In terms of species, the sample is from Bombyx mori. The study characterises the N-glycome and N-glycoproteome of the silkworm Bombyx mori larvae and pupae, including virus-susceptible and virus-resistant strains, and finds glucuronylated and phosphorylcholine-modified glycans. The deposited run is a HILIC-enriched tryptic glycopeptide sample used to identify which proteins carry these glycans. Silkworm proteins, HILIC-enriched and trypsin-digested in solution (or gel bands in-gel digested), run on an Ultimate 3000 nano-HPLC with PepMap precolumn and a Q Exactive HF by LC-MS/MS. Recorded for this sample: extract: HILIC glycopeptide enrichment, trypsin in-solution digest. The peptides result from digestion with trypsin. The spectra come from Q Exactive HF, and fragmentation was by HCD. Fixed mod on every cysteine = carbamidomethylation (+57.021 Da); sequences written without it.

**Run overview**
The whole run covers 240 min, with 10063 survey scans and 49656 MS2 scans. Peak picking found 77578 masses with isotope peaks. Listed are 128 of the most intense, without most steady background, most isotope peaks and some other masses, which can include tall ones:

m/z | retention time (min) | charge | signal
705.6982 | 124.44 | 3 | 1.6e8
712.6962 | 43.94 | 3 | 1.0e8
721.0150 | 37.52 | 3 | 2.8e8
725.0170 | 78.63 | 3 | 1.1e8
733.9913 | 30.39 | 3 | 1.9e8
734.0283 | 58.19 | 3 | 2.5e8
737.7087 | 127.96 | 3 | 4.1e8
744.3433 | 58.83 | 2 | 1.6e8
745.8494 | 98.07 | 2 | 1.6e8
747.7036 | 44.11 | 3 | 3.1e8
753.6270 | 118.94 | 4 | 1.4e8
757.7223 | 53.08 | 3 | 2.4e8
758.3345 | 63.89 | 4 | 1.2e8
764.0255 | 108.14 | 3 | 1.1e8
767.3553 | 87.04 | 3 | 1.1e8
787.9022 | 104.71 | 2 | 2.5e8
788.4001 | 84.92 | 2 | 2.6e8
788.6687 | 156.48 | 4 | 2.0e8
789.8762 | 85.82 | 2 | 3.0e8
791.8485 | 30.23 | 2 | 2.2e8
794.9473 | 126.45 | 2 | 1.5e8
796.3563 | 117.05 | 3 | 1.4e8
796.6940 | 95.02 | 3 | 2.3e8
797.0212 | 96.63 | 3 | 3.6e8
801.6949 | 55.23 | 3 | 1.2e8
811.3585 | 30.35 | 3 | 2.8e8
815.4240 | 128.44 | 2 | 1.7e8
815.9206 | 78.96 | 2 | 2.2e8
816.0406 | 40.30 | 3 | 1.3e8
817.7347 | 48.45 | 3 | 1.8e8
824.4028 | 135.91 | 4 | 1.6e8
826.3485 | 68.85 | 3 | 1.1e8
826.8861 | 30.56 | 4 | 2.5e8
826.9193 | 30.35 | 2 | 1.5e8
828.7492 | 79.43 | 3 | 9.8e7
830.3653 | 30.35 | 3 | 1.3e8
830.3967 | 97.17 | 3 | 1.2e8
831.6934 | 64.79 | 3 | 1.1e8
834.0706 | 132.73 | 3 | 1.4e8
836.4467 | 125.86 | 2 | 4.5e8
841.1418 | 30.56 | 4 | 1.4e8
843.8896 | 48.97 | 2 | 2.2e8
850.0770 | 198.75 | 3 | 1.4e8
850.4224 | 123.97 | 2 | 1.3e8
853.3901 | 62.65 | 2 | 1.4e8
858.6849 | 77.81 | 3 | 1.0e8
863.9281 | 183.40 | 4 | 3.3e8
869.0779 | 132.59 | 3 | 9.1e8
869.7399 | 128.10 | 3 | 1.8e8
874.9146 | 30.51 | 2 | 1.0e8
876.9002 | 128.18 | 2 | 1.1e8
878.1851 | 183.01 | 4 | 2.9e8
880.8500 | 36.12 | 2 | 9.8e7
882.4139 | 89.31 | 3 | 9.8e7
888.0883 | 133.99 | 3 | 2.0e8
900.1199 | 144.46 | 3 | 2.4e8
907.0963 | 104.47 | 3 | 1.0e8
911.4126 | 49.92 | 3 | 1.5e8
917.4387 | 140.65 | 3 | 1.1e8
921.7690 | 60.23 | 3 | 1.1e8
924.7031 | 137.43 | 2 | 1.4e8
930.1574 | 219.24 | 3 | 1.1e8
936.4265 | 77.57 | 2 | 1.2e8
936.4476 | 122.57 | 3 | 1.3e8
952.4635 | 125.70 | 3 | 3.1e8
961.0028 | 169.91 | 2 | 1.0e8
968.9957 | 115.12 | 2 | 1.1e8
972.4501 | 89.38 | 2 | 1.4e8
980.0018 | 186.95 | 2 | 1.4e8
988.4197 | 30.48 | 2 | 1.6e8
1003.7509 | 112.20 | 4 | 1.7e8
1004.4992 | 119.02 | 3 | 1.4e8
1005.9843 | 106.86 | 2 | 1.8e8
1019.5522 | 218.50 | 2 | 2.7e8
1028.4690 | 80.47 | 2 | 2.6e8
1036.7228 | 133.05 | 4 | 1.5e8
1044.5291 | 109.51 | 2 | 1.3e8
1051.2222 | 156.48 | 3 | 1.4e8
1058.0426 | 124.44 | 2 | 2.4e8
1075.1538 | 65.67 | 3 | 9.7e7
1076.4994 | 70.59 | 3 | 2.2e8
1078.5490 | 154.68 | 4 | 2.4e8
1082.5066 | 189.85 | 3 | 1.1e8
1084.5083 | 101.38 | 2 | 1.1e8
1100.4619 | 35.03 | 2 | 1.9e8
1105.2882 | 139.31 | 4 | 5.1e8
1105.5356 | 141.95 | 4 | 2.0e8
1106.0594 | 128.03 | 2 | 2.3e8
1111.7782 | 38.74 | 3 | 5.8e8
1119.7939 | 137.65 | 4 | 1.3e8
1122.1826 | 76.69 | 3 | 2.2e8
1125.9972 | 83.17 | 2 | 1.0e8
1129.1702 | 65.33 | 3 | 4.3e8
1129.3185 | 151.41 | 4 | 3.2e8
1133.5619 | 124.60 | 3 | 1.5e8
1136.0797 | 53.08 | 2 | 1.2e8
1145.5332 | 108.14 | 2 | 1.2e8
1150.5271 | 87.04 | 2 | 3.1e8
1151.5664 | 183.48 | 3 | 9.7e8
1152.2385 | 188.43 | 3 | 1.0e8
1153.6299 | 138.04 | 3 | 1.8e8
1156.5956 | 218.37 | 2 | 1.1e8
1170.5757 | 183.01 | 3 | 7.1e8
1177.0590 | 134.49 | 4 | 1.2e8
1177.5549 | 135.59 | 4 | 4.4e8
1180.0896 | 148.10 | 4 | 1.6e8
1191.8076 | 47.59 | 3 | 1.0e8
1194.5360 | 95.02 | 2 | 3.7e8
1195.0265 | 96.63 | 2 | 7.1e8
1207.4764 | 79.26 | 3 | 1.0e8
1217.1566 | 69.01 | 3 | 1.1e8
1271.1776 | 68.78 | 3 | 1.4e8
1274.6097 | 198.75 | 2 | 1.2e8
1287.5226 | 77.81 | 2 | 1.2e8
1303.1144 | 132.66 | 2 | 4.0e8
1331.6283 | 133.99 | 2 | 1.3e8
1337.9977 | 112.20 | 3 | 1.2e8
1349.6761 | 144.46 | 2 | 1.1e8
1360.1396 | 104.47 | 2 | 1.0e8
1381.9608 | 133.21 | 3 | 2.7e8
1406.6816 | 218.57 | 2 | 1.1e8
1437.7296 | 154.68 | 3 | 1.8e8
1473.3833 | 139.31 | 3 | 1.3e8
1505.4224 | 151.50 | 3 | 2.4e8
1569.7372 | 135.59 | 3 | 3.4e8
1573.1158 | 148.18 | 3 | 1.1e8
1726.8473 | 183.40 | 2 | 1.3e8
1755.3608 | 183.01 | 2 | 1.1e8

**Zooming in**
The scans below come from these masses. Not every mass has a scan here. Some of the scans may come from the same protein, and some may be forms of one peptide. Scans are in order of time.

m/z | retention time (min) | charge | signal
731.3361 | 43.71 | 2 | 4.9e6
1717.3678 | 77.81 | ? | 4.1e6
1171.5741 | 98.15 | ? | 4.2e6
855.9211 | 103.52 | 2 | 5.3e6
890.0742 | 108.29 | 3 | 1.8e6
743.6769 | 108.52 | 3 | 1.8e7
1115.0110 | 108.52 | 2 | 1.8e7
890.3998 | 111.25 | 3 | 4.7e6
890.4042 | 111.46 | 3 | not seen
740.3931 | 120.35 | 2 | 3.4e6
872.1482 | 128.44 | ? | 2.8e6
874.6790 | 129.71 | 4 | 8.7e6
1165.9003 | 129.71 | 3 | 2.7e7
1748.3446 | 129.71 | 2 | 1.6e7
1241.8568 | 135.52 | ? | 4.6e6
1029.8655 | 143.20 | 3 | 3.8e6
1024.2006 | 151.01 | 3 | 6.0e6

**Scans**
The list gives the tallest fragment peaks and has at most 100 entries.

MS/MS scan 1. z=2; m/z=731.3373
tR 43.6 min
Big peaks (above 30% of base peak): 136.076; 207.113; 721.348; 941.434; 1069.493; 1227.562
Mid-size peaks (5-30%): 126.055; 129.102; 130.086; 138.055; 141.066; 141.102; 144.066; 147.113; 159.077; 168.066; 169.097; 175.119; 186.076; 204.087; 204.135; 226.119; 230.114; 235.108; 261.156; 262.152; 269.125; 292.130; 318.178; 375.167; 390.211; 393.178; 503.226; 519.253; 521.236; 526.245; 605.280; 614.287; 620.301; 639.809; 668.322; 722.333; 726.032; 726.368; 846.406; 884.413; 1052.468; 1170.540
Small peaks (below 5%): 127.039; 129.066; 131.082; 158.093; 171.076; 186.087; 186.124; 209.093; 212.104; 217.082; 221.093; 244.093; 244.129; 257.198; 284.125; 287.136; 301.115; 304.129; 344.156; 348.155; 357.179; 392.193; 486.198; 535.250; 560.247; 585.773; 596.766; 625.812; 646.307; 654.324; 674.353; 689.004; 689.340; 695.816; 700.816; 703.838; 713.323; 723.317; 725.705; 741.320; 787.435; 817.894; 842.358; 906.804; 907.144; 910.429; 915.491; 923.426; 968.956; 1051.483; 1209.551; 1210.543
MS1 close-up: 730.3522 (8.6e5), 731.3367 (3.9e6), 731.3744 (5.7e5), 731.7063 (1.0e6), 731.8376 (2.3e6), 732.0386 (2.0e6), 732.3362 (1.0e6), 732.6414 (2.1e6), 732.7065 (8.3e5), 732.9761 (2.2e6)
Proposed sequence: AYGTQGYTTEQSR
Chance of being right: 0.99
Could also be: none
Fragment matches: y_8 = 941.434, y_6 = 721.348, a_2 = 207.113, immonium Y = 136.076, y_11 = 1227.562, y_9 = 1069.493, y_7 = 884.413, precursor-H2O 2+ = 722.333, b_2 = 235.108, y_5 = 620.301, y_9-NH3 = 1052.468, y_1 = 175.119, b_3 = 292.130, y_11 2+ = 614.287, y_4 = 519.253, y_3 = 390.211, y_10 = 1170.540, internal GT = 159.077, y_11-H2O 2+ = 605.280, b_4-H2O = 375.167, y_9-H2O 2+ = 526.245, b_4 = 393.178, internal GTQ-H2O = 269.125, b_5 = 521.236, internal GT-H2O = 141.066, y_2 = 262.152, b_5-H2O = 503.226, internal TQ = 230.114, y_10 2+ = 585.773, y_11-NH3 = 1210.543, a_7 = 713.323, y_1-NH3 = 158.093, internal GTQ = 287.136, y_12 2+ = 695.816, y_9-H2O = 1051.483, y_11-H2O = 1209.551, y_8-H2O = 923.426, b_7-H2O = 723.317, internal GT-CO = 131.082, y_9 2+ = 535.250, b_7 = 741.320, internal TQ-H2O = 212.104, internal YG = 221.093, internal QG = 186.087, b_6-H2O = 560.247, internal GTQG = 344.156

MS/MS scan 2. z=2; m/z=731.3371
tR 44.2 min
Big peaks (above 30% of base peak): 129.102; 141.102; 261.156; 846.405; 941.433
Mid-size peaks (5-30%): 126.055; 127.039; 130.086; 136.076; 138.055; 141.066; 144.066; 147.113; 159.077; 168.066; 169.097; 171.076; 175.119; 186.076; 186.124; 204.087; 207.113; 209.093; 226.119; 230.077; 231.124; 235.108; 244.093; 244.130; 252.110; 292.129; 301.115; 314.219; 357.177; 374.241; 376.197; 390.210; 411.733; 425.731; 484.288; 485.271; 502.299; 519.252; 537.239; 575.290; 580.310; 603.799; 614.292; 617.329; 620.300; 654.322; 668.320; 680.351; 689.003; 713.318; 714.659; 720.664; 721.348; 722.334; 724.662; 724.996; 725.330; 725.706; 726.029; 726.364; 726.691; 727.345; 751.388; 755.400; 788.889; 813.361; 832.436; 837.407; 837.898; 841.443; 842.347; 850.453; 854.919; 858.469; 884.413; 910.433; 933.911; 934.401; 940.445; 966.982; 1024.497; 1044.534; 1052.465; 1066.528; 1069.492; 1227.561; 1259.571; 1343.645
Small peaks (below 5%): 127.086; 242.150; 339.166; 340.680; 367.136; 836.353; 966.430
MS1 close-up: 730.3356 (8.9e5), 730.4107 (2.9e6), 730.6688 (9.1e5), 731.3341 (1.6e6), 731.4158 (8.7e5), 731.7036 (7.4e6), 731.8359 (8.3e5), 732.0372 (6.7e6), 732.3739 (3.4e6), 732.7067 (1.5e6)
Same precursor as scan 1. Recurring here: that scan's y_3, y_4, y_5, y_6, y_7, y_8, y_9 and y_11.
Proposed sequence: AYGTQGYTTEQSR
Chance of being right: 0.99
Could also be: none
Fragment matches: y_8 = 941.433, a_2 = 207.113, immonium Y = 136.076, y_6 = 721.348, y_11 = 1227.561, y_9 = 1069.492, y_7 = 884.413, precursor-H2O 2+ = 722.334, y_5 = 620.300, b_2 = 235.108, y_1 = 175.119, y_9-NH3 = 1052.465, b_3 = 292.129, y_3 = 390.210, y_4 = 519.252

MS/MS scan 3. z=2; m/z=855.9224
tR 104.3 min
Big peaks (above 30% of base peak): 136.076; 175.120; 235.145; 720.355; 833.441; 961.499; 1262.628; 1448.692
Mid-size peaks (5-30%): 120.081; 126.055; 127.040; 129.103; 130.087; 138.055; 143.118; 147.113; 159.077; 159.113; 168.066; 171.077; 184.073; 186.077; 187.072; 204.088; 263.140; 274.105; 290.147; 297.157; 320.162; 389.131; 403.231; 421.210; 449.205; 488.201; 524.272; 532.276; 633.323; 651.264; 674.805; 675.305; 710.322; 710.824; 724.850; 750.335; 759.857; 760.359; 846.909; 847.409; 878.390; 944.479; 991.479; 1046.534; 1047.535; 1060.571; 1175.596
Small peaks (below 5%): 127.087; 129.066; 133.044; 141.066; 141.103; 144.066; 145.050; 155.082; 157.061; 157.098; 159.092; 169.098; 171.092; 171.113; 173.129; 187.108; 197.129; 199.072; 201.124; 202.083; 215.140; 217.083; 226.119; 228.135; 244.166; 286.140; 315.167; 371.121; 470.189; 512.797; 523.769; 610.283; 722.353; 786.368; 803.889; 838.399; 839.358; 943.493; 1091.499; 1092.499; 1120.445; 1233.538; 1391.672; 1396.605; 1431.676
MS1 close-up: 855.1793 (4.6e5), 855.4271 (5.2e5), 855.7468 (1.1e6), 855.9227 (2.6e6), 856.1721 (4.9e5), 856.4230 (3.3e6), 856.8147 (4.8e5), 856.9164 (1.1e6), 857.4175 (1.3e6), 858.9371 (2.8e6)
Proposed sequence: YVGESDVQISTEIDR
Chance of being right: 0.99
Could also be: none
Fragment matches: immonium Y = 136.076, a_2 = 235.145, y_6 = 720.355, y_8 = 961.499, y_13 = 1448.692, y_1 = 175.120, y_7 = 833.441, y_11 = 1262.628, b_2 = 263.140, internal VG-CO = 129.103, y_9 = 1060.571, y_10 = 1175.596, b_3 = 320.162, internal GE = 187.072, y_5 = 633.323, y_13 2+ = 724.850, precursor-NH3 2+ = 847.409, b_9 = 991.479, b_4 = 449.205, y_3 = 403.231, y_8-NH3 = 944.479, y_2 = 290.147, b_7 = 750.335, internal GE-CO = 159.077, b_6 = 651.264, precursor-H2O 2+ = 846.909, internal GESD = 389.131, y_4 = 532.276, b_8 = 878.390, internal GES = 274.105, a_4 = 421.210, y_12 = 1391.672, internal VQ = 228.135, internal VG = 157.098, internal IS = 201.124, internal VGE = 286.140, internal IS-CO = 173.129, internal ES-H2O = 199.072, y_13-NH3 = 1431.676, y_8-H2O = 943.493, internal ES = 217.083

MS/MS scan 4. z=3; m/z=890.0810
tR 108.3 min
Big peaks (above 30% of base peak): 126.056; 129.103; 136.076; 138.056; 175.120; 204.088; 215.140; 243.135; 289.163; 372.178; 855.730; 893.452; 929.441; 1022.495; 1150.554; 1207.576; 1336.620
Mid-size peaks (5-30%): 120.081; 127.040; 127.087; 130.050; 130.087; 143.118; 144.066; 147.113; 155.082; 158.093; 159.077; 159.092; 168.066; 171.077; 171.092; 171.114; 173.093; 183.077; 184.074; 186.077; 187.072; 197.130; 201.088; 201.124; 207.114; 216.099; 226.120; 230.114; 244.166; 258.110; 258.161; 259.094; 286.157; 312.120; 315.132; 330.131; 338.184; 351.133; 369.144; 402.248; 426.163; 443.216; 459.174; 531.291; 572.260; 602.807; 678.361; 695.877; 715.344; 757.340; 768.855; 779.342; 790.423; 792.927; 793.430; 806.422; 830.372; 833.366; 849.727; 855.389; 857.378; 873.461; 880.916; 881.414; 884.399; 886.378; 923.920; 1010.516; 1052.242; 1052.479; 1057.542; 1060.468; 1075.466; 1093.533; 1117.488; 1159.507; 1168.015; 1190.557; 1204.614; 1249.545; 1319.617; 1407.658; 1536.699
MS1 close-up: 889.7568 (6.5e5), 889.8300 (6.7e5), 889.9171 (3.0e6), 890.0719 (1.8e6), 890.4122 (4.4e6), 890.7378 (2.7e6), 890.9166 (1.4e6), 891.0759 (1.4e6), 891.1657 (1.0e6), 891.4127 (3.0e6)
Proposed sequence: VAYTNGTDHSSTDDFKVDTFEYR
Chance of being right: 0.99
Could also be: none
Fragment matches: immonium Y = 136.076, y_1 = 175.120, y_7 = 929.441, y_6 = 830.372, a_2 = 143.118, immonium F = 120.081, y_5 = 715.344, b_2 = 171.114, y_2 = 338.184, precursor-NH3 3+ = 884.399, y_19 2+ = 1117.488, y_20 2+ = 1168.015, y_18 2+ = 1060.468, y_21 3+ = 833.366, y_21 2+ = 1249.545, y_15 2+ = 923.920, y_9 2+ = 602.807, y_14 2+ = 855.389, y_8 = 1057.542, y_1-NH3 = 158.093, y_9 = 1204.614, y_20-NH3 2+ = 1159.507
Probably mixed in: LEEAEGGAESQFEINR [z=2] - b_2 = 243.135, y_2 = 289.163, b_3 = 372.178, y_3 = 402.248, b_4 = 443.216, y_4 = 531.291, b_5 = 572.260, y_5 = 678.361, b_8 = 757.340, y_6 = 806.422, b_9 = 886.378, y_7 = 893.452, y_8 = 1022.495, y_9 = 1093.533, y_10 = 1150.554, y_11 = 1207.576, y_12 = 1336.620, y_13 = 1407.658, y_14 = 1536.699

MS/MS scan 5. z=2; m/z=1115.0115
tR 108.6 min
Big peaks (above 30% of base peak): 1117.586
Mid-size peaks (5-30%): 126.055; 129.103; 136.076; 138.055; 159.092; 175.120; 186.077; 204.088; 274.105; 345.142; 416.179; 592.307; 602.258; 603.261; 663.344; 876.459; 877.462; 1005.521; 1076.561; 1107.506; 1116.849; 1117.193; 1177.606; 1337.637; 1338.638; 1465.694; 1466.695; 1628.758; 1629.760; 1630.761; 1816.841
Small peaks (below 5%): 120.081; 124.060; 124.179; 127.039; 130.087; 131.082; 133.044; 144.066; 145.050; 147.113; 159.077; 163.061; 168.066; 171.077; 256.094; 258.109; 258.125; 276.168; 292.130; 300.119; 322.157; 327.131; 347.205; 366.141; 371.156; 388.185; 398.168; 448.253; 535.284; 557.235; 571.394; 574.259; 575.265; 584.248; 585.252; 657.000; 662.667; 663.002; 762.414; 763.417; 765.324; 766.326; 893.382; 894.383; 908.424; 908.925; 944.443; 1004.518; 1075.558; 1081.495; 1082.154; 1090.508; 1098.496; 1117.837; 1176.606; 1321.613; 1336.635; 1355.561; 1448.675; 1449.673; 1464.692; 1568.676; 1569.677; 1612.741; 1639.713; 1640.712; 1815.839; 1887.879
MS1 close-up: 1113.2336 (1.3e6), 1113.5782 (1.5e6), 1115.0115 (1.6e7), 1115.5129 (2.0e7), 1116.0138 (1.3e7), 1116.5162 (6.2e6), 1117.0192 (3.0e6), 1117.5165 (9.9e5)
Proposed sequence: ASDAAWYQCTAQNVAGSTATR
Chance of being right: 0.99
Could also be: none
Fragment matches: y_7 = 663.344, y_1 = 175.120, y_6 = 592.307, b_5 = 416.179, immonium W = 159.092, immonium Y = 136.076, b_4 = 345.142, b_3 = 274.105, b_6 = 602.258, y_9 = 876.459, y_10 = 1004.518, y_11 = 1075.558, y_4 = 448.253, y_12 = 1176.606, y_2 = 276.168, b_7 = 765.324, y_3 = 347.205, y_8 = 762.414, y_13 = 1336.635, b_5-H2O = 398.168, y_5 = 535.284, b_3-H2O = 256.094, b_2 = 159.077, b_4-H2O = 327.131, y_14 = 1464.692, a_5 = 388.185, immonium C(cam) = 133.044, internal DAA = 258.109, b_6-H2O = 584.248, b_8 = 893.382, a_2 = 131.082

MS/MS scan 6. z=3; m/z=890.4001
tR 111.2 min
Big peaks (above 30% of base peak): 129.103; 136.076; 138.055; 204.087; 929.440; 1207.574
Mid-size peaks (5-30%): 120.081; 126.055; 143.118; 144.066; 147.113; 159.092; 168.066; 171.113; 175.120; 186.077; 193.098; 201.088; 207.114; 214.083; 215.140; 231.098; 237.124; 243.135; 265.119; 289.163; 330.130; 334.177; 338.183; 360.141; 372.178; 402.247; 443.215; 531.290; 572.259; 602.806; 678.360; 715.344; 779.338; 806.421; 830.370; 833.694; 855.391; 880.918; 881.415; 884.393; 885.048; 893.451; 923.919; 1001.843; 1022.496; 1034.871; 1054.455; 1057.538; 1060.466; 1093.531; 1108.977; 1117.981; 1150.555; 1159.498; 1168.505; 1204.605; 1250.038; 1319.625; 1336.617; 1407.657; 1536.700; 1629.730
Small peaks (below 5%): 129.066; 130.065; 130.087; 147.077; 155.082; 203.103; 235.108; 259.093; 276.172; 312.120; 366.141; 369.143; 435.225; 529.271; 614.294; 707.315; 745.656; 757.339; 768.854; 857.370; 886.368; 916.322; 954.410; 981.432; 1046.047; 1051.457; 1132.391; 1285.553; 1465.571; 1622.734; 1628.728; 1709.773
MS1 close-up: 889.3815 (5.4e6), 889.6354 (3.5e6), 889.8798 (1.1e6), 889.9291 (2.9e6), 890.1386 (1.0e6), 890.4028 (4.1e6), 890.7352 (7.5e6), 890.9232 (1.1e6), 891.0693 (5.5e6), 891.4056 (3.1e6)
Compared with scan 4, this peptide measures about 0.96 Da heavier. Shared peaks include scan 4's y_6, y_7, y_8, y_9, y_9 2+, y_14 2+, y_15 2+ and y_18 2+. Moved by the same mass, divided by the ion's charge: that scan's y_19 2+ to 1117.981, y_20 2+ to 1168.505, y_21 2+ to 1250.038, y_21 3+ to 833.694.
Proposed sequence: VAYTN(deam)GTDHSSTDDFKVDTFEYR
Chance of being right: 0.99
Could also be: none
Fragment matches: immonium Y = 136.076, y_7 = 929.440, y_6 = 830.370, y_19 2+ = 1117.981, a_2 = 143.118, y_20 2+ = 1168.505, b_2 = 171.113, y_5 = 715.344, y_18 2+ = 1060.466, y_1 = 175.120, y_2 = 338.183, y_21 3+ = 833.694, immonium F = 120.081, y_15 2+ = 923.919, precursor-H2O 3+ = 884.393, y_9 2+ = 602.806, y_21 2+ = 1250.038, y_20 3+ = 779.338, y_9 = 1204.605, y_8 = 1057.538, y_20-H2O 2+ = 1159.498, internal YT = 265.119, y_10 = 1319.625, internal AY-CO = 207.114, internal YT-CO = 237.124, b_3 = 334.177, y_14 2+ = 855.391, y_19-H2O 2+ = 1108.977, y_8 2+ = 529.271, y_14 = 1709.773, y_22 3+ = 857.370, b_14 = 1465.571, y_18-H2O 2+ = 1051.457, y_16 2+ = 981.432, internal AY = 235.108, y_13 = 1622.734, b_4 = 435.225, y_4 = 614.294, y_22 2+ = 1285.553, internal FK = 276.172

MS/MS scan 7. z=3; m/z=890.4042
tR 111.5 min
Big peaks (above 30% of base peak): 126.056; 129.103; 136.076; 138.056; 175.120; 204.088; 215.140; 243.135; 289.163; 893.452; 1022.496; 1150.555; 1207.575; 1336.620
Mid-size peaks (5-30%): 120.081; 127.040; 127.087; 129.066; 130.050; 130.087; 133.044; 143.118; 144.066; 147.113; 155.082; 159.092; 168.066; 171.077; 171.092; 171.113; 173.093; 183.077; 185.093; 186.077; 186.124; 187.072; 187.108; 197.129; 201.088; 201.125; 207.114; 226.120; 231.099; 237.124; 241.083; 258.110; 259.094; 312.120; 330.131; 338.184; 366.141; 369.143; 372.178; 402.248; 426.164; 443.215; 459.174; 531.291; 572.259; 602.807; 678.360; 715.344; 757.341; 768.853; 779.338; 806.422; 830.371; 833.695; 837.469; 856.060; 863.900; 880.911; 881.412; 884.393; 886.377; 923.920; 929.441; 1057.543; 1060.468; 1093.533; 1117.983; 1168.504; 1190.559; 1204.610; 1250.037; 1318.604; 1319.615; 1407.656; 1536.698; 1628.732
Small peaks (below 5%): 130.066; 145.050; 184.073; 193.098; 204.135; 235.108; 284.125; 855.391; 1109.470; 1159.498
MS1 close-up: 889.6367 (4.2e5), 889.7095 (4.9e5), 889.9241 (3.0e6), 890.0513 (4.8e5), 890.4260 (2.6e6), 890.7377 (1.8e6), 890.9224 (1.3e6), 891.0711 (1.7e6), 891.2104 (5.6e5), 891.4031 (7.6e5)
Same precursor as scan 6 and at about the same time. The peaks in common include that scan's y_14 2+, y_15 2+, y_18 2+, y_19 2+, y_20 2+, y_20 3+, y_21 2+ and y_21 3+.
Proposed sequence: VAYTN(deam)GTDHSSTDDFKVDTFEYR
Chance of being right: 0.90
Could also be: none
Fragment matches: immonium Y = 136.076, y_1 = 175.120, immonium F = 120.081, a_2 = 143.118, y_7 = 929.441, b_2 = 171.113, y_6 = 830.371, y_19 2+ = 1117.983, y_5 = 715.344, y_20 2+ = 1168.504, y_2 = 338.184, y_18 2+ = 1060.468, y_15 2+ = 923.920, y_21 3+ = 833.695, precursor-H2O 3+ = 884.393, y_20 3+ = 779.338, y_9 2+ = 602.807, y_9 = 1204.610, y_8 = 1057.543, y_21 2+ = 1250.037, y_20-H2O 2+ = 1159.498, y_14 2+ = 855.391, y_19-NH3 2+ = 1109.470

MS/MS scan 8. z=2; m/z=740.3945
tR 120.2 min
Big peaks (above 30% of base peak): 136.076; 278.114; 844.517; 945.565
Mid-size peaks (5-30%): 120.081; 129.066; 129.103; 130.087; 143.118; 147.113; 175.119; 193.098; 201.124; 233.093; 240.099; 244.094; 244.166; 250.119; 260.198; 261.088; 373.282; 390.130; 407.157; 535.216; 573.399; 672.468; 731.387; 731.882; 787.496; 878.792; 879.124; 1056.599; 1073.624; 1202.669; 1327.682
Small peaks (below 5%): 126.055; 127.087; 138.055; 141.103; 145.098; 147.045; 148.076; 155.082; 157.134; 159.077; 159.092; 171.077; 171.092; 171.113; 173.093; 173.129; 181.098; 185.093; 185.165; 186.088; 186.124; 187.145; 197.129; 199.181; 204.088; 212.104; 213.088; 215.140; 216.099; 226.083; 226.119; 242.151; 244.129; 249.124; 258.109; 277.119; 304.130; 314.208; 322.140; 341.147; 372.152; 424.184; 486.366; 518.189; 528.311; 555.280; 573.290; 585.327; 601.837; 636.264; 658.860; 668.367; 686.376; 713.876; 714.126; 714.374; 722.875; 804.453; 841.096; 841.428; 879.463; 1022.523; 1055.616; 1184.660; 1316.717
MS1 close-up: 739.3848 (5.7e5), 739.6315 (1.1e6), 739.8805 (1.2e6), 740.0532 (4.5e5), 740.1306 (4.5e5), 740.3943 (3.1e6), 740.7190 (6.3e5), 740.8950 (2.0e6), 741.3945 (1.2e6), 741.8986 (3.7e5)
Proposed sequence: YNEQTGDVSLLIK
Chance of being right: 0.99
Could also be: none
Fragment matches: immonium Y = 136.076, y_9 = 945.565, b_2 = 278.114, y_8 = 844.517, y_1-H2O = 129.103, y_1 = 147.113, y_11 = 1202.669, b_3 = 407.157, y_10 = 1073.624, precursor-NH3 2+ = 731.882, y_5 = 573.399, precursor-H2O 2+ = 731.387, y_1-NH3 = 130.087, y_2 = 260.198, b_2-NH3 = 261.088, y_6 = 672.468, y_10-NH3 = 1056.599, internal NE = 244.094, y_3 = 373.282, internal EQ-H2O = 240.099, a_2 = 250.119, y_7 = 787.496, b_4 = 535.216, b_3-NH3 = 390.130, internal SL = 201.124, y_4 = 486.366, internal NE-CO = 216.099, internal EQ = 258.109, b_5 = 636.264, internal NE-H2O = 226.083, internal SL-CO = 173.129, y_11-H2O = 1184.660, y_11 2+ = 601.837, internal NEQ = 372.152, y_10-H2O 2+ = 528.311, y_10-H2O = 1055.616, internal TG = 159.077, y_12 = 1316.717, internal SLL = 314.208, b_4-NH3 = 518.189, y_12 2+ = 658.860

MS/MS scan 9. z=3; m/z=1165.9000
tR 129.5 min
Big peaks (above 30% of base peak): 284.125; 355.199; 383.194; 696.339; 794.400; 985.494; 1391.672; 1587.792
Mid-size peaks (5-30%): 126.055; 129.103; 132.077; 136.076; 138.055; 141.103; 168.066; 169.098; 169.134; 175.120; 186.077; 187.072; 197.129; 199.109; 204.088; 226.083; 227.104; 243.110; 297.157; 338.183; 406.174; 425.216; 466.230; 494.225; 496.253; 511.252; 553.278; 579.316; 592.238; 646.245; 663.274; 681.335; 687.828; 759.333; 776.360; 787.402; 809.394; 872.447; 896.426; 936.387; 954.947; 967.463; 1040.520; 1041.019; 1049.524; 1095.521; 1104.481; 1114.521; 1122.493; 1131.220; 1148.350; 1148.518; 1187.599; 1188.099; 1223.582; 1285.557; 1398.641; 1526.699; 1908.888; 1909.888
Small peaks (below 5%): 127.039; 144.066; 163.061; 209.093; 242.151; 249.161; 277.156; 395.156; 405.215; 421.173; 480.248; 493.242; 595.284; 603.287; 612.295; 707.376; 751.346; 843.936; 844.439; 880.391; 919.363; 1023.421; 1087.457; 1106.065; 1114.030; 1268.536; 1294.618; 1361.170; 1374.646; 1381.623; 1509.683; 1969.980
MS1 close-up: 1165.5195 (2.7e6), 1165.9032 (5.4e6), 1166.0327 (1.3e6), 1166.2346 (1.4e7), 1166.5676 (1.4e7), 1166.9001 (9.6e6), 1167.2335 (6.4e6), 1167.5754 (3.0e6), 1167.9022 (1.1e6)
Proposed sequence: NQYGEAICSVYIQPEGVPVPAQQASQQQSYR
Chance of being right: 0.99
Could also be: none
Fragment matches: y_12 2+ = 696.339, y_12 = 1391.672, y_14 = 1587.792, y_14 2+ = 794.400, y_18 2+ = 985.494, internal PEG = 284.125, internal PEGV = 383.194, y_7 = 896.426, internal VP-CO = 169.134, y_8 = 967.463, immonium Y = 136.076, y_19 2+ = 1049.524, y_3 = 425.216, b_13 = 1526.699, internal PE = 227.104, y_9 = 1095.521, y_21 2+ iso1 = 1188.099, y_1 = 175.120, b_7 = 776.360, b_10 = 1122.493, b_2 = 243.110, b_12 = 1398.641, internal PAQ = 297.157, internal VP = 197.129, internal PEGVPV = 579.316, y_5 = 681.335, b_10-H2O = 1104.481, y_19-NH3 2+ = 1041.019, b_11 = 1285.557, b_6 = 663.274, y_12-NH3 2+ = 687.828, y_21 2+ = 1187.599, y_10 = 1223.582, y_4 = 553.278, internal PE-CO = 199.109, y_6 = 809.394, internal PA-CO = 141.103, b_7-NH3 = 759.333, y_19-H2O 2+ = 1040.520, b_3 = 406.174, internal PA = 169.098, b_17 iso1 = 1909.888, b_8 = 936.387, b_5 = 592.238, y_2 = 338.183, internal GE = 187.072, b_17 = 1908.888, internal PAQQA = 496.253, b_6-NH3 = 646.245, y_16 2+ = 872.447, b_2-NH3 = 226.083, y_11 = 1294.618, internal YI-CO = 249.161, internal YIQ = 405.215, y_10-H2O 2+ = 603.287, b_13-NH3 = 1509.683, internal IQ = 242.151, y_20 2+ = 1106.065, y_10 2+ = 612.295, b_12-NH3 = 1381.623, b_9 = 1023.421, y_15 2+ iso1 = 844.439, y_12-NH3 = 1374.646, b_11-NH3 = 1268.536, internal PE-H2O = 209.093, y_18 = 1969.980, internal PEGVP = 480.248, internal YGEA = 421.173, y_15 2+ = 843.936, b_8-NH3 = 919.363, internal YI = 277.156

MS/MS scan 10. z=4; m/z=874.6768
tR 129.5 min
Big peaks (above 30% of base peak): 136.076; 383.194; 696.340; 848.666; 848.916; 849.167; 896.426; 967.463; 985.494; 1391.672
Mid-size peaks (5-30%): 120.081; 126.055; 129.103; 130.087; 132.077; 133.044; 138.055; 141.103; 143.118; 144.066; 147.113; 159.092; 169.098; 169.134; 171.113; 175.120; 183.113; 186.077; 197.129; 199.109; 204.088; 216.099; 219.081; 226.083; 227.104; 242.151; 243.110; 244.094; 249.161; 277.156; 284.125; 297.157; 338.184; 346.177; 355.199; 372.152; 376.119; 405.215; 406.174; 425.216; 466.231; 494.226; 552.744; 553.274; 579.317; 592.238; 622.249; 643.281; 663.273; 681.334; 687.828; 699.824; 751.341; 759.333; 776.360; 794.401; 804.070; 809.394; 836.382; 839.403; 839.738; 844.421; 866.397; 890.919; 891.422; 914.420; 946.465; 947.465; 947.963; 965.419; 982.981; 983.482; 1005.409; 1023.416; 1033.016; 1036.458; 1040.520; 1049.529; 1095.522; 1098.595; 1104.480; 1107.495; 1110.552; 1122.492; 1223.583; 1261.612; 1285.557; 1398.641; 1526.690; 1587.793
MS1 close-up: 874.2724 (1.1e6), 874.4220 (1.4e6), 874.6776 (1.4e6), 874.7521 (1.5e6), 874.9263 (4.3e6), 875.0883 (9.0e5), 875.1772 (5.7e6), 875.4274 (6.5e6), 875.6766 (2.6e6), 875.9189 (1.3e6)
The same neutral mass as scan 9, at another charge and at about the same time. Shared peaks include scan 9's y_9, y_10, y_12, y_12 2+, y_14, y_14 2+, y_18 2+ and y_19 2+.
Proposed sequence: NQYGEAICSVYIQPEGVPVPAQQASQQQSYR
Chance of being right: 0.99
Could also be: none
Fragment matches: immonium Y = 136.076, y_18 2+ = 985.494, y_12 2+ = 696.340, y_7 = 896.426, y_12 = 1391.672, y_8 = 967.463, internal PEGV = 383.194, internal PEG = 284.125, y_14 = 1587.793, y_3 = 425.216, y_9 = 1095.522, internal PEGVPV = 579.317, y_14 2+ = 794.401, b_2 = 243.110, b_10 = 1122.492, y_1 = 175.120, internal PAQ = 297.157, internal VP-CO = 169.134, b_11 = 1285.557, y_5 = 681.334, b_7 = 776.360, internal PE = 227.104, internal IQ = 242.151, internal YI-CO = 249.161, b_10-H2O = 1104.480, b_2-NH3 = 226.083, internal VP = 197.129, y_6 = 809.394, b_6 = 663.273, y_12-NH3 2+ = 687.828, y_4 = 553.274, b_13 = 1526.690, internal PA-CO = 141.103, internal PA = 169.098, y_19 2+ = 1049.529, b_3 = 406.174, internal PE-CO = 199.109, internal YIQ = 405.215, y_10 = 1223.583, internal SQ = 216.099, b_9-H2O = 1005.409, internal YI = 277.156, immonium C(cam) = 133.044, b_12 = 1398.641, y_2 = 338.184, b_7-NH3 = 759.333, b_9 = 1023.416, y_19-H2O 2+ = 1040.520, b_5 = 592.238

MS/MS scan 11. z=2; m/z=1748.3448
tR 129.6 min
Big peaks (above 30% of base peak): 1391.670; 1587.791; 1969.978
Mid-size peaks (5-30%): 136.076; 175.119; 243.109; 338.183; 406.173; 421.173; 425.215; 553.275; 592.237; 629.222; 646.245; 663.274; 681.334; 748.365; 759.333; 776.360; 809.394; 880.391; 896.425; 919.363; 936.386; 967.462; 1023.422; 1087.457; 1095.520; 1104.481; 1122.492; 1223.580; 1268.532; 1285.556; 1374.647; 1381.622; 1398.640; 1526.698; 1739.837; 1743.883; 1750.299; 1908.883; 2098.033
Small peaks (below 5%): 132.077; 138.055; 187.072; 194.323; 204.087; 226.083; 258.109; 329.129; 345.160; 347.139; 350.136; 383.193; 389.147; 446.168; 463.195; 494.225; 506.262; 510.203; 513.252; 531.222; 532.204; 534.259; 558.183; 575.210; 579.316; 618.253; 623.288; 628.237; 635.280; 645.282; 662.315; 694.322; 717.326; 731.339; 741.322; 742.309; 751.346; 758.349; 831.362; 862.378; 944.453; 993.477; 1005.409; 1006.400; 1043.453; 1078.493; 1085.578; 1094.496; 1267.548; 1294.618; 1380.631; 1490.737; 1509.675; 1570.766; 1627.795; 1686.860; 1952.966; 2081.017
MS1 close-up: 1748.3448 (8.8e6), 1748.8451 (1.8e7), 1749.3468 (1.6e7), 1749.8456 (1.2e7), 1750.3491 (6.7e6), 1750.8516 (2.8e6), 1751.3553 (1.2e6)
The same neutral mass as scan 10, at another charge and at about the same time. The peaks in common include that scan's y_5, y_6, y_7, y_8, y_9, y_10, y_12 and y_14.
Proposed sequence: NQYGEAICSVYIQPEGVPVPAQQASQQQSYR
Chance of being right: 0.99
Could also be: none
Fragment matches: y_12 = 1391.670, y_14 = 1587.791, y_18 = 1969.978, b_7 = 776.360, y_1 = 175.119, b_6 = 663.274, b_2 = 243.109, y_7 = 896.425, b_13 = 1526.698, y_8 = 967.462, b_12 = 1398.640, b_10 = 1122.492, b_10-H2O = 1104.481, y_3 = 425.215, b_7-NH3 = 759.333, b_11 = 1285.556, y_9 = 1095.520, y_5 = 681.334, y_16 = 1743.883, b_6-NH3 = 646.245, b_3 = 406.173, y_10 = 1223.580, b_5 = 592.237, y_4 = 553.275, y_6 = 809.394, b_8 = 936.386, internal YGEA = 421.173, precursor-NH3 2+ = 1739.837, b_11-NH3 = 1268.532, y_2 = 338.183, b_8-NH3 = 919.363, y_19 = 2098.033, b_17 = 1908.883, b_9 = 1023.422, y_12-NH3 = 1374.647, b_12-NH3 = 1381.622, a_7 = 748.365, immonium Y = 136.076, b_2-NH3 = 226.083, internal GEA = 258.109, y_14-NH3 = 1570.766, internal CSVY = 510.203, b_13-NH3 = 1509.675, y_15 = 1686.860, b_11-H2O = 1267.548, b_9-NH3 = 1006.400, b_7-H2O = 758.349, b_5-NH3 = 575.210, b_12-H2O = 1380.631, b_9-H2O = 1005.409, internal CSV = 347.139, y_11 = 1294.618, b_4 = 463.195, internal CSV-H2O = 329.129, internal YGE = 350.136, internal PEGV = 383.193, y_13 = 1490.737, a_10 = 1094.496, internal GE = 187.072, y_19-NH3 = 2081.017, y_18-NH3 = 1952.966, internal PEGVPV = 579.316, y_9-NH3 = 1078.493, b_3-NH3 = 389.147, internal AIC = 345.160, a_6 = 635.280, b_4-NH3 = 446.168

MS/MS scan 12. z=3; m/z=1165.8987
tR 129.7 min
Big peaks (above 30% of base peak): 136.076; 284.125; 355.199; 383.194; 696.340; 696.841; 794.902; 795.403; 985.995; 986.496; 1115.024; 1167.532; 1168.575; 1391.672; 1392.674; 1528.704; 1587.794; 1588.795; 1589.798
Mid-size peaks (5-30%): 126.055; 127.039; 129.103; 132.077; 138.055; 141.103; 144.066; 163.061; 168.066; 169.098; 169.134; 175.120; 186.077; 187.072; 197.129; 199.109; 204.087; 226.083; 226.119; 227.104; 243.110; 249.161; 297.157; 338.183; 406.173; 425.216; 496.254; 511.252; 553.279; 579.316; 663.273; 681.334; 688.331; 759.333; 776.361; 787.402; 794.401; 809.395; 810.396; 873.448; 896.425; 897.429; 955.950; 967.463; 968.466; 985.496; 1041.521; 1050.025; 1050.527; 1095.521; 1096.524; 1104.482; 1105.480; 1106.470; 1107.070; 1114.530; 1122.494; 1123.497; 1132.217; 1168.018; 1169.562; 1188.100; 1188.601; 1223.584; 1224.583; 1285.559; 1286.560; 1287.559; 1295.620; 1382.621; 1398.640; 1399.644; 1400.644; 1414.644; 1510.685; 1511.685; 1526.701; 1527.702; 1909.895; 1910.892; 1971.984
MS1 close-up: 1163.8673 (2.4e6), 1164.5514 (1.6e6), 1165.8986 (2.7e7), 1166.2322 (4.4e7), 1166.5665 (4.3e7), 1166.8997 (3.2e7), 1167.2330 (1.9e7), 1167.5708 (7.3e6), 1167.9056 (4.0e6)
Same neutral mass as scan 11, at another charge and at about the same time. Recurring here: that scan's y_5, y_6, y_7, y_8, y_9, y_10, y_12 and y_14.
Proposed sequence: NQYGEAICSVYIQPEGVPVPAQQASQQQSYR
Chance of being right: 0.99
Could also be: none
Fragment matches: internal PEG = 284.125, y_12 = 1391.672, y_12 2+ = 696.340, y_14 = 1587.794, internal PEGV = 383.194, immonium Y = 136.076, y_1 = 175.120, y_14 2+ = 794.401, y_7 iso1 = 897.429, y_3 = 425.216, y_7 = 896.425, b_2 = 243.110, y_9 iso1 = 1096.524, y_8 = 967.463, internal PAQ = 297.157, y_18 2+ = 985.496, y_9 = 1095.521, b_7 = 776.361, internal PEGVPV = 579.316, y_5 = 681.334, b_10 = 1122.494, b_6 = 663.273, b_13 = 1526.701, b_12 = 1398.640, y_4 = 553.279, b_10-H2O = 1104.482, b_3 = 406.173, b_7-NH3 = 759.333, y_6 iso1 = 810.396, y_6 = 809.395, y_10 = 1223.584, b_11 = 1285.559, y_2 = 338.183, b_2-NH3 = 226.083, internal PAQQA = 496.254

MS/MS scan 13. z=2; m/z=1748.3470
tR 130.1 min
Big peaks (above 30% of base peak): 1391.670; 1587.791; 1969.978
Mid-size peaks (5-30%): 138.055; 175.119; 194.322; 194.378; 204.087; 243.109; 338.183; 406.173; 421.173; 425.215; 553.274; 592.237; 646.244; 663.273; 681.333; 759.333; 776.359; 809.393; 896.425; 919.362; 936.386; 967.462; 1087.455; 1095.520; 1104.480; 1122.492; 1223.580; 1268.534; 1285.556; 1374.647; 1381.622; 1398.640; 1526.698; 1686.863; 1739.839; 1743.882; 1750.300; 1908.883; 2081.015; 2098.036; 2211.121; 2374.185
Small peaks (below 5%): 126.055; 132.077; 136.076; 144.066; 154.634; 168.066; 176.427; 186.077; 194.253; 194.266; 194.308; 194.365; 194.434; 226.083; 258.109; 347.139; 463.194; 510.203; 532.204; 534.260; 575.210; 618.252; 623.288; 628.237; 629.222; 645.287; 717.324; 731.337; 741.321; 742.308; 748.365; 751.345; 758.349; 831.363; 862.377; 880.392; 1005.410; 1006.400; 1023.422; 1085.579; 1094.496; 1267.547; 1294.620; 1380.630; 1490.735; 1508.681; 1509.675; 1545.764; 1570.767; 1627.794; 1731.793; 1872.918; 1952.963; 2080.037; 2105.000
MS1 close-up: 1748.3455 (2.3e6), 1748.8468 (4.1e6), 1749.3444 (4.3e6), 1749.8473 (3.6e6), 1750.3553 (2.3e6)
Same neutral mass as scan 9, at another charge. The peaks in common include that scan's y_7, y_8, y_9, y_10, y_11, y_12, y_14 and y_18.
Proposed sequence: NQYGEAICSVYIQPEGVPVPAQQASQQQSYR
Chance of being right: 0.99
Could also be: none
Fragment matches: y_14 = 1587.791, y_12 = 1391.670, y_18 = 1969.978, b_13 = 1526.698, y_19 = 2098.036, b_7 = 776.359, y_1 = 175.119, b_6 = 663.273, b_12 = 1398.640, y_7 = 896.425, y_8 = 967.462, y_16 = 1743.882, b_2 = 243.109, b_10-H2O = 1104.480, b_11 = 1285.556, b_10 = 1122.492, b_7-NH3 = 759.333, y_9 = 1095.520, y_3 = 425.215, y_5 = 681.333, y_10 = 1223.580, y_4 = 553.274, b_6-NH3 = 646.244, precursor-NH3 2+ = 1739.839, b_17 = 1908.883, b_5 = 592.237, y_19-NH3 = 2081.015, b_3 = 406.173, y_21 = 2374.185, y_20 = 2211.121, b_8 = 936.386, internal YGEA = 421.173, b_11-NH3 = 1268.534, b_8-NH3 = 919.362, b_12-NH3 = 1381.622, y_6 = 809.393, y_12-NH3 = 1374.647, y_15 = 1686.863, y_2 = 338.183, y_14-NH3 = 1570.767, b_9 = 1023.422, b_19 = 2105.000, a_7 = 748.365, b_13-NH3 = 1509.675, y_18-NH3 = 1952.963, internal GEA = 258.109, immonium Y = 136.076, b_5-NH3 = 575.210, b_12-H2O = 1380.630, b_11-H2O = 1267.547, b_9-H2O = 1005.410, b_9-NH3 = 1006.400, b_2-NH3 = 226.083, y_13 = 1490.735, internal CSVY = 510.203, y_11 = 1294.620, b_4 = 463.194, b_7-H2O = 758.349, y_28 2+ = 1545.764, y_17 = 1872.918, b_13-H2O = 1508.681, a_10 = 1094.496, y_19-H2O = 2080.037, internal CSV = 347.139

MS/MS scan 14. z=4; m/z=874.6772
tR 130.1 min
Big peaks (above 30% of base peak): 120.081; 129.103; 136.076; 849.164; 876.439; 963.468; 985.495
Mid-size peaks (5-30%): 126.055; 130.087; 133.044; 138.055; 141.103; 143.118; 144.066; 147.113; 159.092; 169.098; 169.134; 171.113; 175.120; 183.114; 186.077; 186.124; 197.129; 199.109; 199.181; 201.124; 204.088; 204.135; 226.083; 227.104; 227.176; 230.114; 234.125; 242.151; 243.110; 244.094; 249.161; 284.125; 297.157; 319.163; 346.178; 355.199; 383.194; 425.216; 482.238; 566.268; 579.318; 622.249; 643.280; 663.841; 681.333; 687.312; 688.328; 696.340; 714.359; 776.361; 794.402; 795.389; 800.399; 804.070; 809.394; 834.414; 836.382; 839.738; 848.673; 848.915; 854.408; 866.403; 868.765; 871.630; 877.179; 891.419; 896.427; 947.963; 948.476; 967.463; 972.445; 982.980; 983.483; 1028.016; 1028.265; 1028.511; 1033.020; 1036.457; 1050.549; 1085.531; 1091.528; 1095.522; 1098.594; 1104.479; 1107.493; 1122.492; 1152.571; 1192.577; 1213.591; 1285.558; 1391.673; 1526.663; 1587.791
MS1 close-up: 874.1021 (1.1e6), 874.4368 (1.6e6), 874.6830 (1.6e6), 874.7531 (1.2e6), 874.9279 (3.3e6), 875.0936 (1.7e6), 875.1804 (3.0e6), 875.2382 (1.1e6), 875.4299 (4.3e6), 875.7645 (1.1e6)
The same neutral mass as scan 13, at another charge and at about the same time. Recurring here: that scan's y_3, y_5, y_6, y_7, y_8, y_9, y_12 and y_14.
Proposed sequence: NQYGEAICSVYIQPEGVPVPAQQASQQQSYR
Chance of being right: 0.90
Could also be: none
Fragment matches: immonium Y = 136.076, y_18 2+ = 985.495, y_12 2+ = 696.340, y_7 = 896.427, y_12 = 1391.673, y_8 = 967.463, y_1 = 175.120, internal PEGV = 383.194, internal PEG = 284.125, y_14 = 1587.791, y_9 = 1095.522, internal PEGVPV = 579.318, y_3 = 425.216, y_14 2+ = 794.402, internal PAQ = 297.157, b_10 = 1122.492, b_2 = 243.110, b_11 = 1285.558, b_2-NH3 = 226.083, y_5 = 681.333, b_7 = 776.361, b_10-H2O = 1104.479, immonium C(cam) = 133.044, y_6 = 809.394

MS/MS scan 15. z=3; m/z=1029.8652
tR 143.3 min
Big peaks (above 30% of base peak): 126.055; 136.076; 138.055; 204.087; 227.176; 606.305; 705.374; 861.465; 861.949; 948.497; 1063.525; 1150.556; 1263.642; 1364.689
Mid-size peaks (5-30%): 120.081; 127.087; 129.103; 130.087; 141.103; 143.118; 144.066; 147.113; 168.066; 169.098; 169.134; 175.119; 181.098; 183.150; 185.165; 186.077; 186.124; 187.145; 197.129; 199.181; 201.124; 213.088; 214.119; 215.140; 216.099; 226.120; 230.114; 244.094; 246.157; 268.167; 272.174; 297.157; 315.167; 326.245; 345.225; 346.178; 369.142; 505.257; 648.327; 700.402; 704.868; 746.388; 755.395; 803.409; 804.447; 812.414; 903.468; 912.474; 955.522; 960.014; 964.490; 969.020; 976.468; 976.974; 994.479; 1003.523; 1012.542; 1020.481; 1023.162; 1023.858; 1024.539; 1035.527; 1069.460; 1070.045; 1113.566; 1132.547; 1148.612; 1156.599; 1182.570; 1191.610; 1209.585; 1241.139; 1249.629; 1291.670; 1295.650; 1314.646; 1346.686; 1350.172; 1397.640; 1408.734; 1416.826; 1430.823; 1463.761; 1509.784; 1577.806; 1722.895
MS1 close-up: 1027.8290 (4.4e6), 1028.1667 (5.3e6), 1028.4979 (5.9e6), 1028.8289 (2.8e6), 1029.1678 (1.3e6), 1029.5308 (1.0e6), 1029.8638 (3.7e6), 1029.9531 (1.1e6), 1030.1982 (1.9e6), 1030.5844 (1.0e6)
Proposed sequence: ILVNESGNHALM(ox)ITNVTLSDSGVVTCVAR with an M+1 precursor
Chance of being right: 0.99
Could also be: none
Fragment matches: y_11 = 1150.556, y_13 = 1364.689, y_9 = 948.497, y_6 = 705.374, y_10 = 1063.525, y_12 = 1263.642, b_16 2+ = 861.949, y_8 = 861.465, b_2 = 227.176, y_5 = 606.305, a_2 = 199.181, y_1 = 175.119, b_12 2+ = 648.327, b_17-H2O 2+ = 903.468, precursor-NH3 3+ = 1023.858, b_11 = 1148.612, b_12 = 1295.650, b_13 = 1408.734, b_17 2+ = 912.474, b_18-H2O 2+ = 960.014, y_4 = 505.257, y_2 = 246.157, y_7 = 804.447, b_15 2+ = 812.414, internal TN = 216.099, b_14-H2O 2+ = 746.388, b_23 2+ = 1191.610, b_10 = 1035.527, y_15 = 1577.806, internal VT = 201.124, b_21 2+ = 1113.566, b_14 2+ = 755.395, b_24 2+ = 1241.139, internal IT-CO = 187.145, internal VN-CO = 186.124, b_15-H2O 2+ = 803.409, b_16 = 1722.895, internal IT = 215.140, b_18 2+ = 969.020, internal IT-H2O = 197.129, internal TNV-H2O = 297.157, y_14 = 1463.761, y_11-H2O = 1132.547, internal VN = 214.119, internal TNV = 315.167, y_13-H2O = 1346.686, b_14 = 1509.784, b_20 2+ = 1070.045, b_13 2+ = 704.868, internal NE = 244.094, b_19-H2O 2+ = 1003.523, y_3 = 345.225, b_3 = 326.245, b_9 = 964.490, b_25 2+ = 1291.670

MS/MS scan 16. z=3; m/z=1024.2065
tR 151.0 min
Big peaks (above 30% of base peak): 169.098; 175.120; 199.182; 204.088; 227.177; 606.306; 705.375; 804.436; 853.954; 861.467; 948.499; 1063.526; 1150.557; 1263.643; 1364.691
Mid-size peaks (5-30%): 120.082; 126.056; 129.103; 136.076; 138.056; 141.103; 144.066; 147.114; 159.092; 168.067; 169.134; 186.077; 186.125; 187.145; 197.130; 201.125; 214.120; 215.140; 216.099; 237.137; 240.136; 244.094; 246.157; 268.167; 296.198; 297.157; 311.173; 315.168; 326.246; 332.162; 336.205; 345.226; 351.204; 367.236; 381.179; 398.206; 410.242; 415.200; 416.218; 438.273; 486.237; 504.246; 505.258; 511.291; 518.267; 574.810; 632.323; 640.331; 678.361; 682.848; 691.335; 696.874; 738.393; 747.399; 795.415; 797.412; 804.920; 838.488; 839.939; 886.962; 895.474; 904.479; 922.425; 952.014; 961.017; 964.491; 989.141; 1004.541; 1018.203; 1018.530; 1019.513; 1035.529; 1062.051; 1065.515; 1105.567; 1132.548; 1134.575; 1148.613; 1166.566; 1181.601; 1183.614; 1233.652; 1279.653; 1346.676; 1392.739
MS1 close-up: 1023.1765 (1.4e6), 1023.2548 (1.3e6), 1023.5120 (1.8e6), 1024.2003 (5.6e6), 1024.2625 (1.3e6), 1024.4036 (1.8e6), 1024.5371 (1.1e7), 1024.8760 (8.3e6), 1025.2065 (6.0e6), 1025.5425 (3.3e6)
Proposed sequence: ILVNESGNHALMITNVTLSDSGVVTCVAR
Chance of being right: 0.99
Could also be: none
Fragment matches: y_11 = 1150.557, y_6 = 705.375, y_9 = 948.499, y_5 = 606.306, y_8 = 861.467, b_2 = 227.177, y_10 = 1063.526, b_16 2+ = 853.954, y_13 = 1364.691, a_2 = 199.182, y_1 = 175.120, y_12 = 1263.643, y_4 = 505.258, internal TN = 216.099, b_17-H2O 2+ = 895.474, y_2 = 246.157, b_11 = 1148.613, b_12 = 1279.653, y_19 2+ = 1018.530, b_17 2+ = 904.479, b_12 2+ = 640.331, b_18-H2O 2+ = 952.014, b_13 = 1392.739, internal IT-H2O = 197.130, b_14-H2O 2+ = 738.393, internal IT-CO = 187.145, internal TNV = 315.168, b_11 2+ = 574.810, b_10 = 1035.529, internal VN = 214.120, internal TNV-H2O = 297.157, b_14 2+ = 747.399, b_15-H2O 2+ = 795.415, internal VN-CO = 186.125, b_23 2+ = 1183.614, internal IT = 215.140, y_3 = 345.226, internal VT = 201.125, b_13 2+ = 696.874, b_18 2+ = 961.017, b_21 2+ = 1105.567, internal NE = 244.094, b_19 2+ = 1004.541, precursor-H2O 3+ = 1018.203, b_3 = 326.246, y_11-H2O = 1132.548, y_13 2+ = 682.848, b_20 2+ = 1062.051, b_10 2+ = 518.267, y_13-H2O = 1346.676, b_9 = 964.491, y_12 2+ = 632.323, internal TNVT = 416.218

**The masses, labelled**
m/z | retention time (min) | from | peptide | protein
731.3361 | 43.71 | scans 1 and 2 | AYGTQGYTTEQSR | Bmkettin
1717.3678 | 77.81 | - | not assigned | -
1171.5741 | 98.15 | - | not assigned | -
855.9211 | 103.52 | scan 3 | YVGESDVQISTEIDR | Bmkettin
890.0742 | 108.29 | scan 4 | VAYTNGTDHSSTDDFKVDTFEYR | Bmkettin
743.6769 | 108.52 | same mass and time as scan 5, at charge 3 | ASDAAWYQCTAQNVAGSTATR | Bmkettin
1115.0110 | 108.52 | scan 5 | ASDAAWYQCTAQNVAGSTATR | Bmkettin
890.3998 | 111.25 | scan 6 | VAYTN(deam)GTDHSSTDDFKVDTFEYR | Bmkettin
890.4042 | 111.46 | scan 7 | VAYTN(deam)GTDHSSTDDFKVDTFEYR | Bmkettin
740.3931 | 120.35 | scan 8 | YNEQTGDVSLLIK | Bmkettin
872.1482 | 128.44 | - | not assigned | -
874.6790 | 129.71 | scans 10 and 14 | NQYGEAICSVYIQPEGVPVPAQQASQQQSYR | Bmkettin
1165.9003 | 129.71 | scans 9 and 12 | NQYGEAICSVYIQPEGVPVPAQQASQQQSYR | Bmkettin
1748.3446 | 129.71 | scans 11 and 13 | NQYGEAICSVYIQPEGVPVPAQQASQQQSYR | Bmkettin
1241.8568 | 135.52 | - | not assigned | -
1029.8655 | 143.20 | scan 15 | ILVNESGNHALM(ox)ITNVTLSDSGVVTCVAR with an M+1 precursor | Bmkettin
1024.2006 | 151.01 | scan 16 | ILVNESGNHALMITNVTLSDSGVVTCVAR | Bmkettin

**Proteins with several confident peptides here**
- Scans 1, 2, 3, 4, 5, 6, 7, 8, 9, 10, 11, 12, 13, 14, 15 and 16: 7 peptides of KETTIN (Bmkettin, Q8T103). These scans cover residues 122-134, 150-180, 190-202, 207-229, 244-258, 440-468 and 555-575 of its 4816 residues.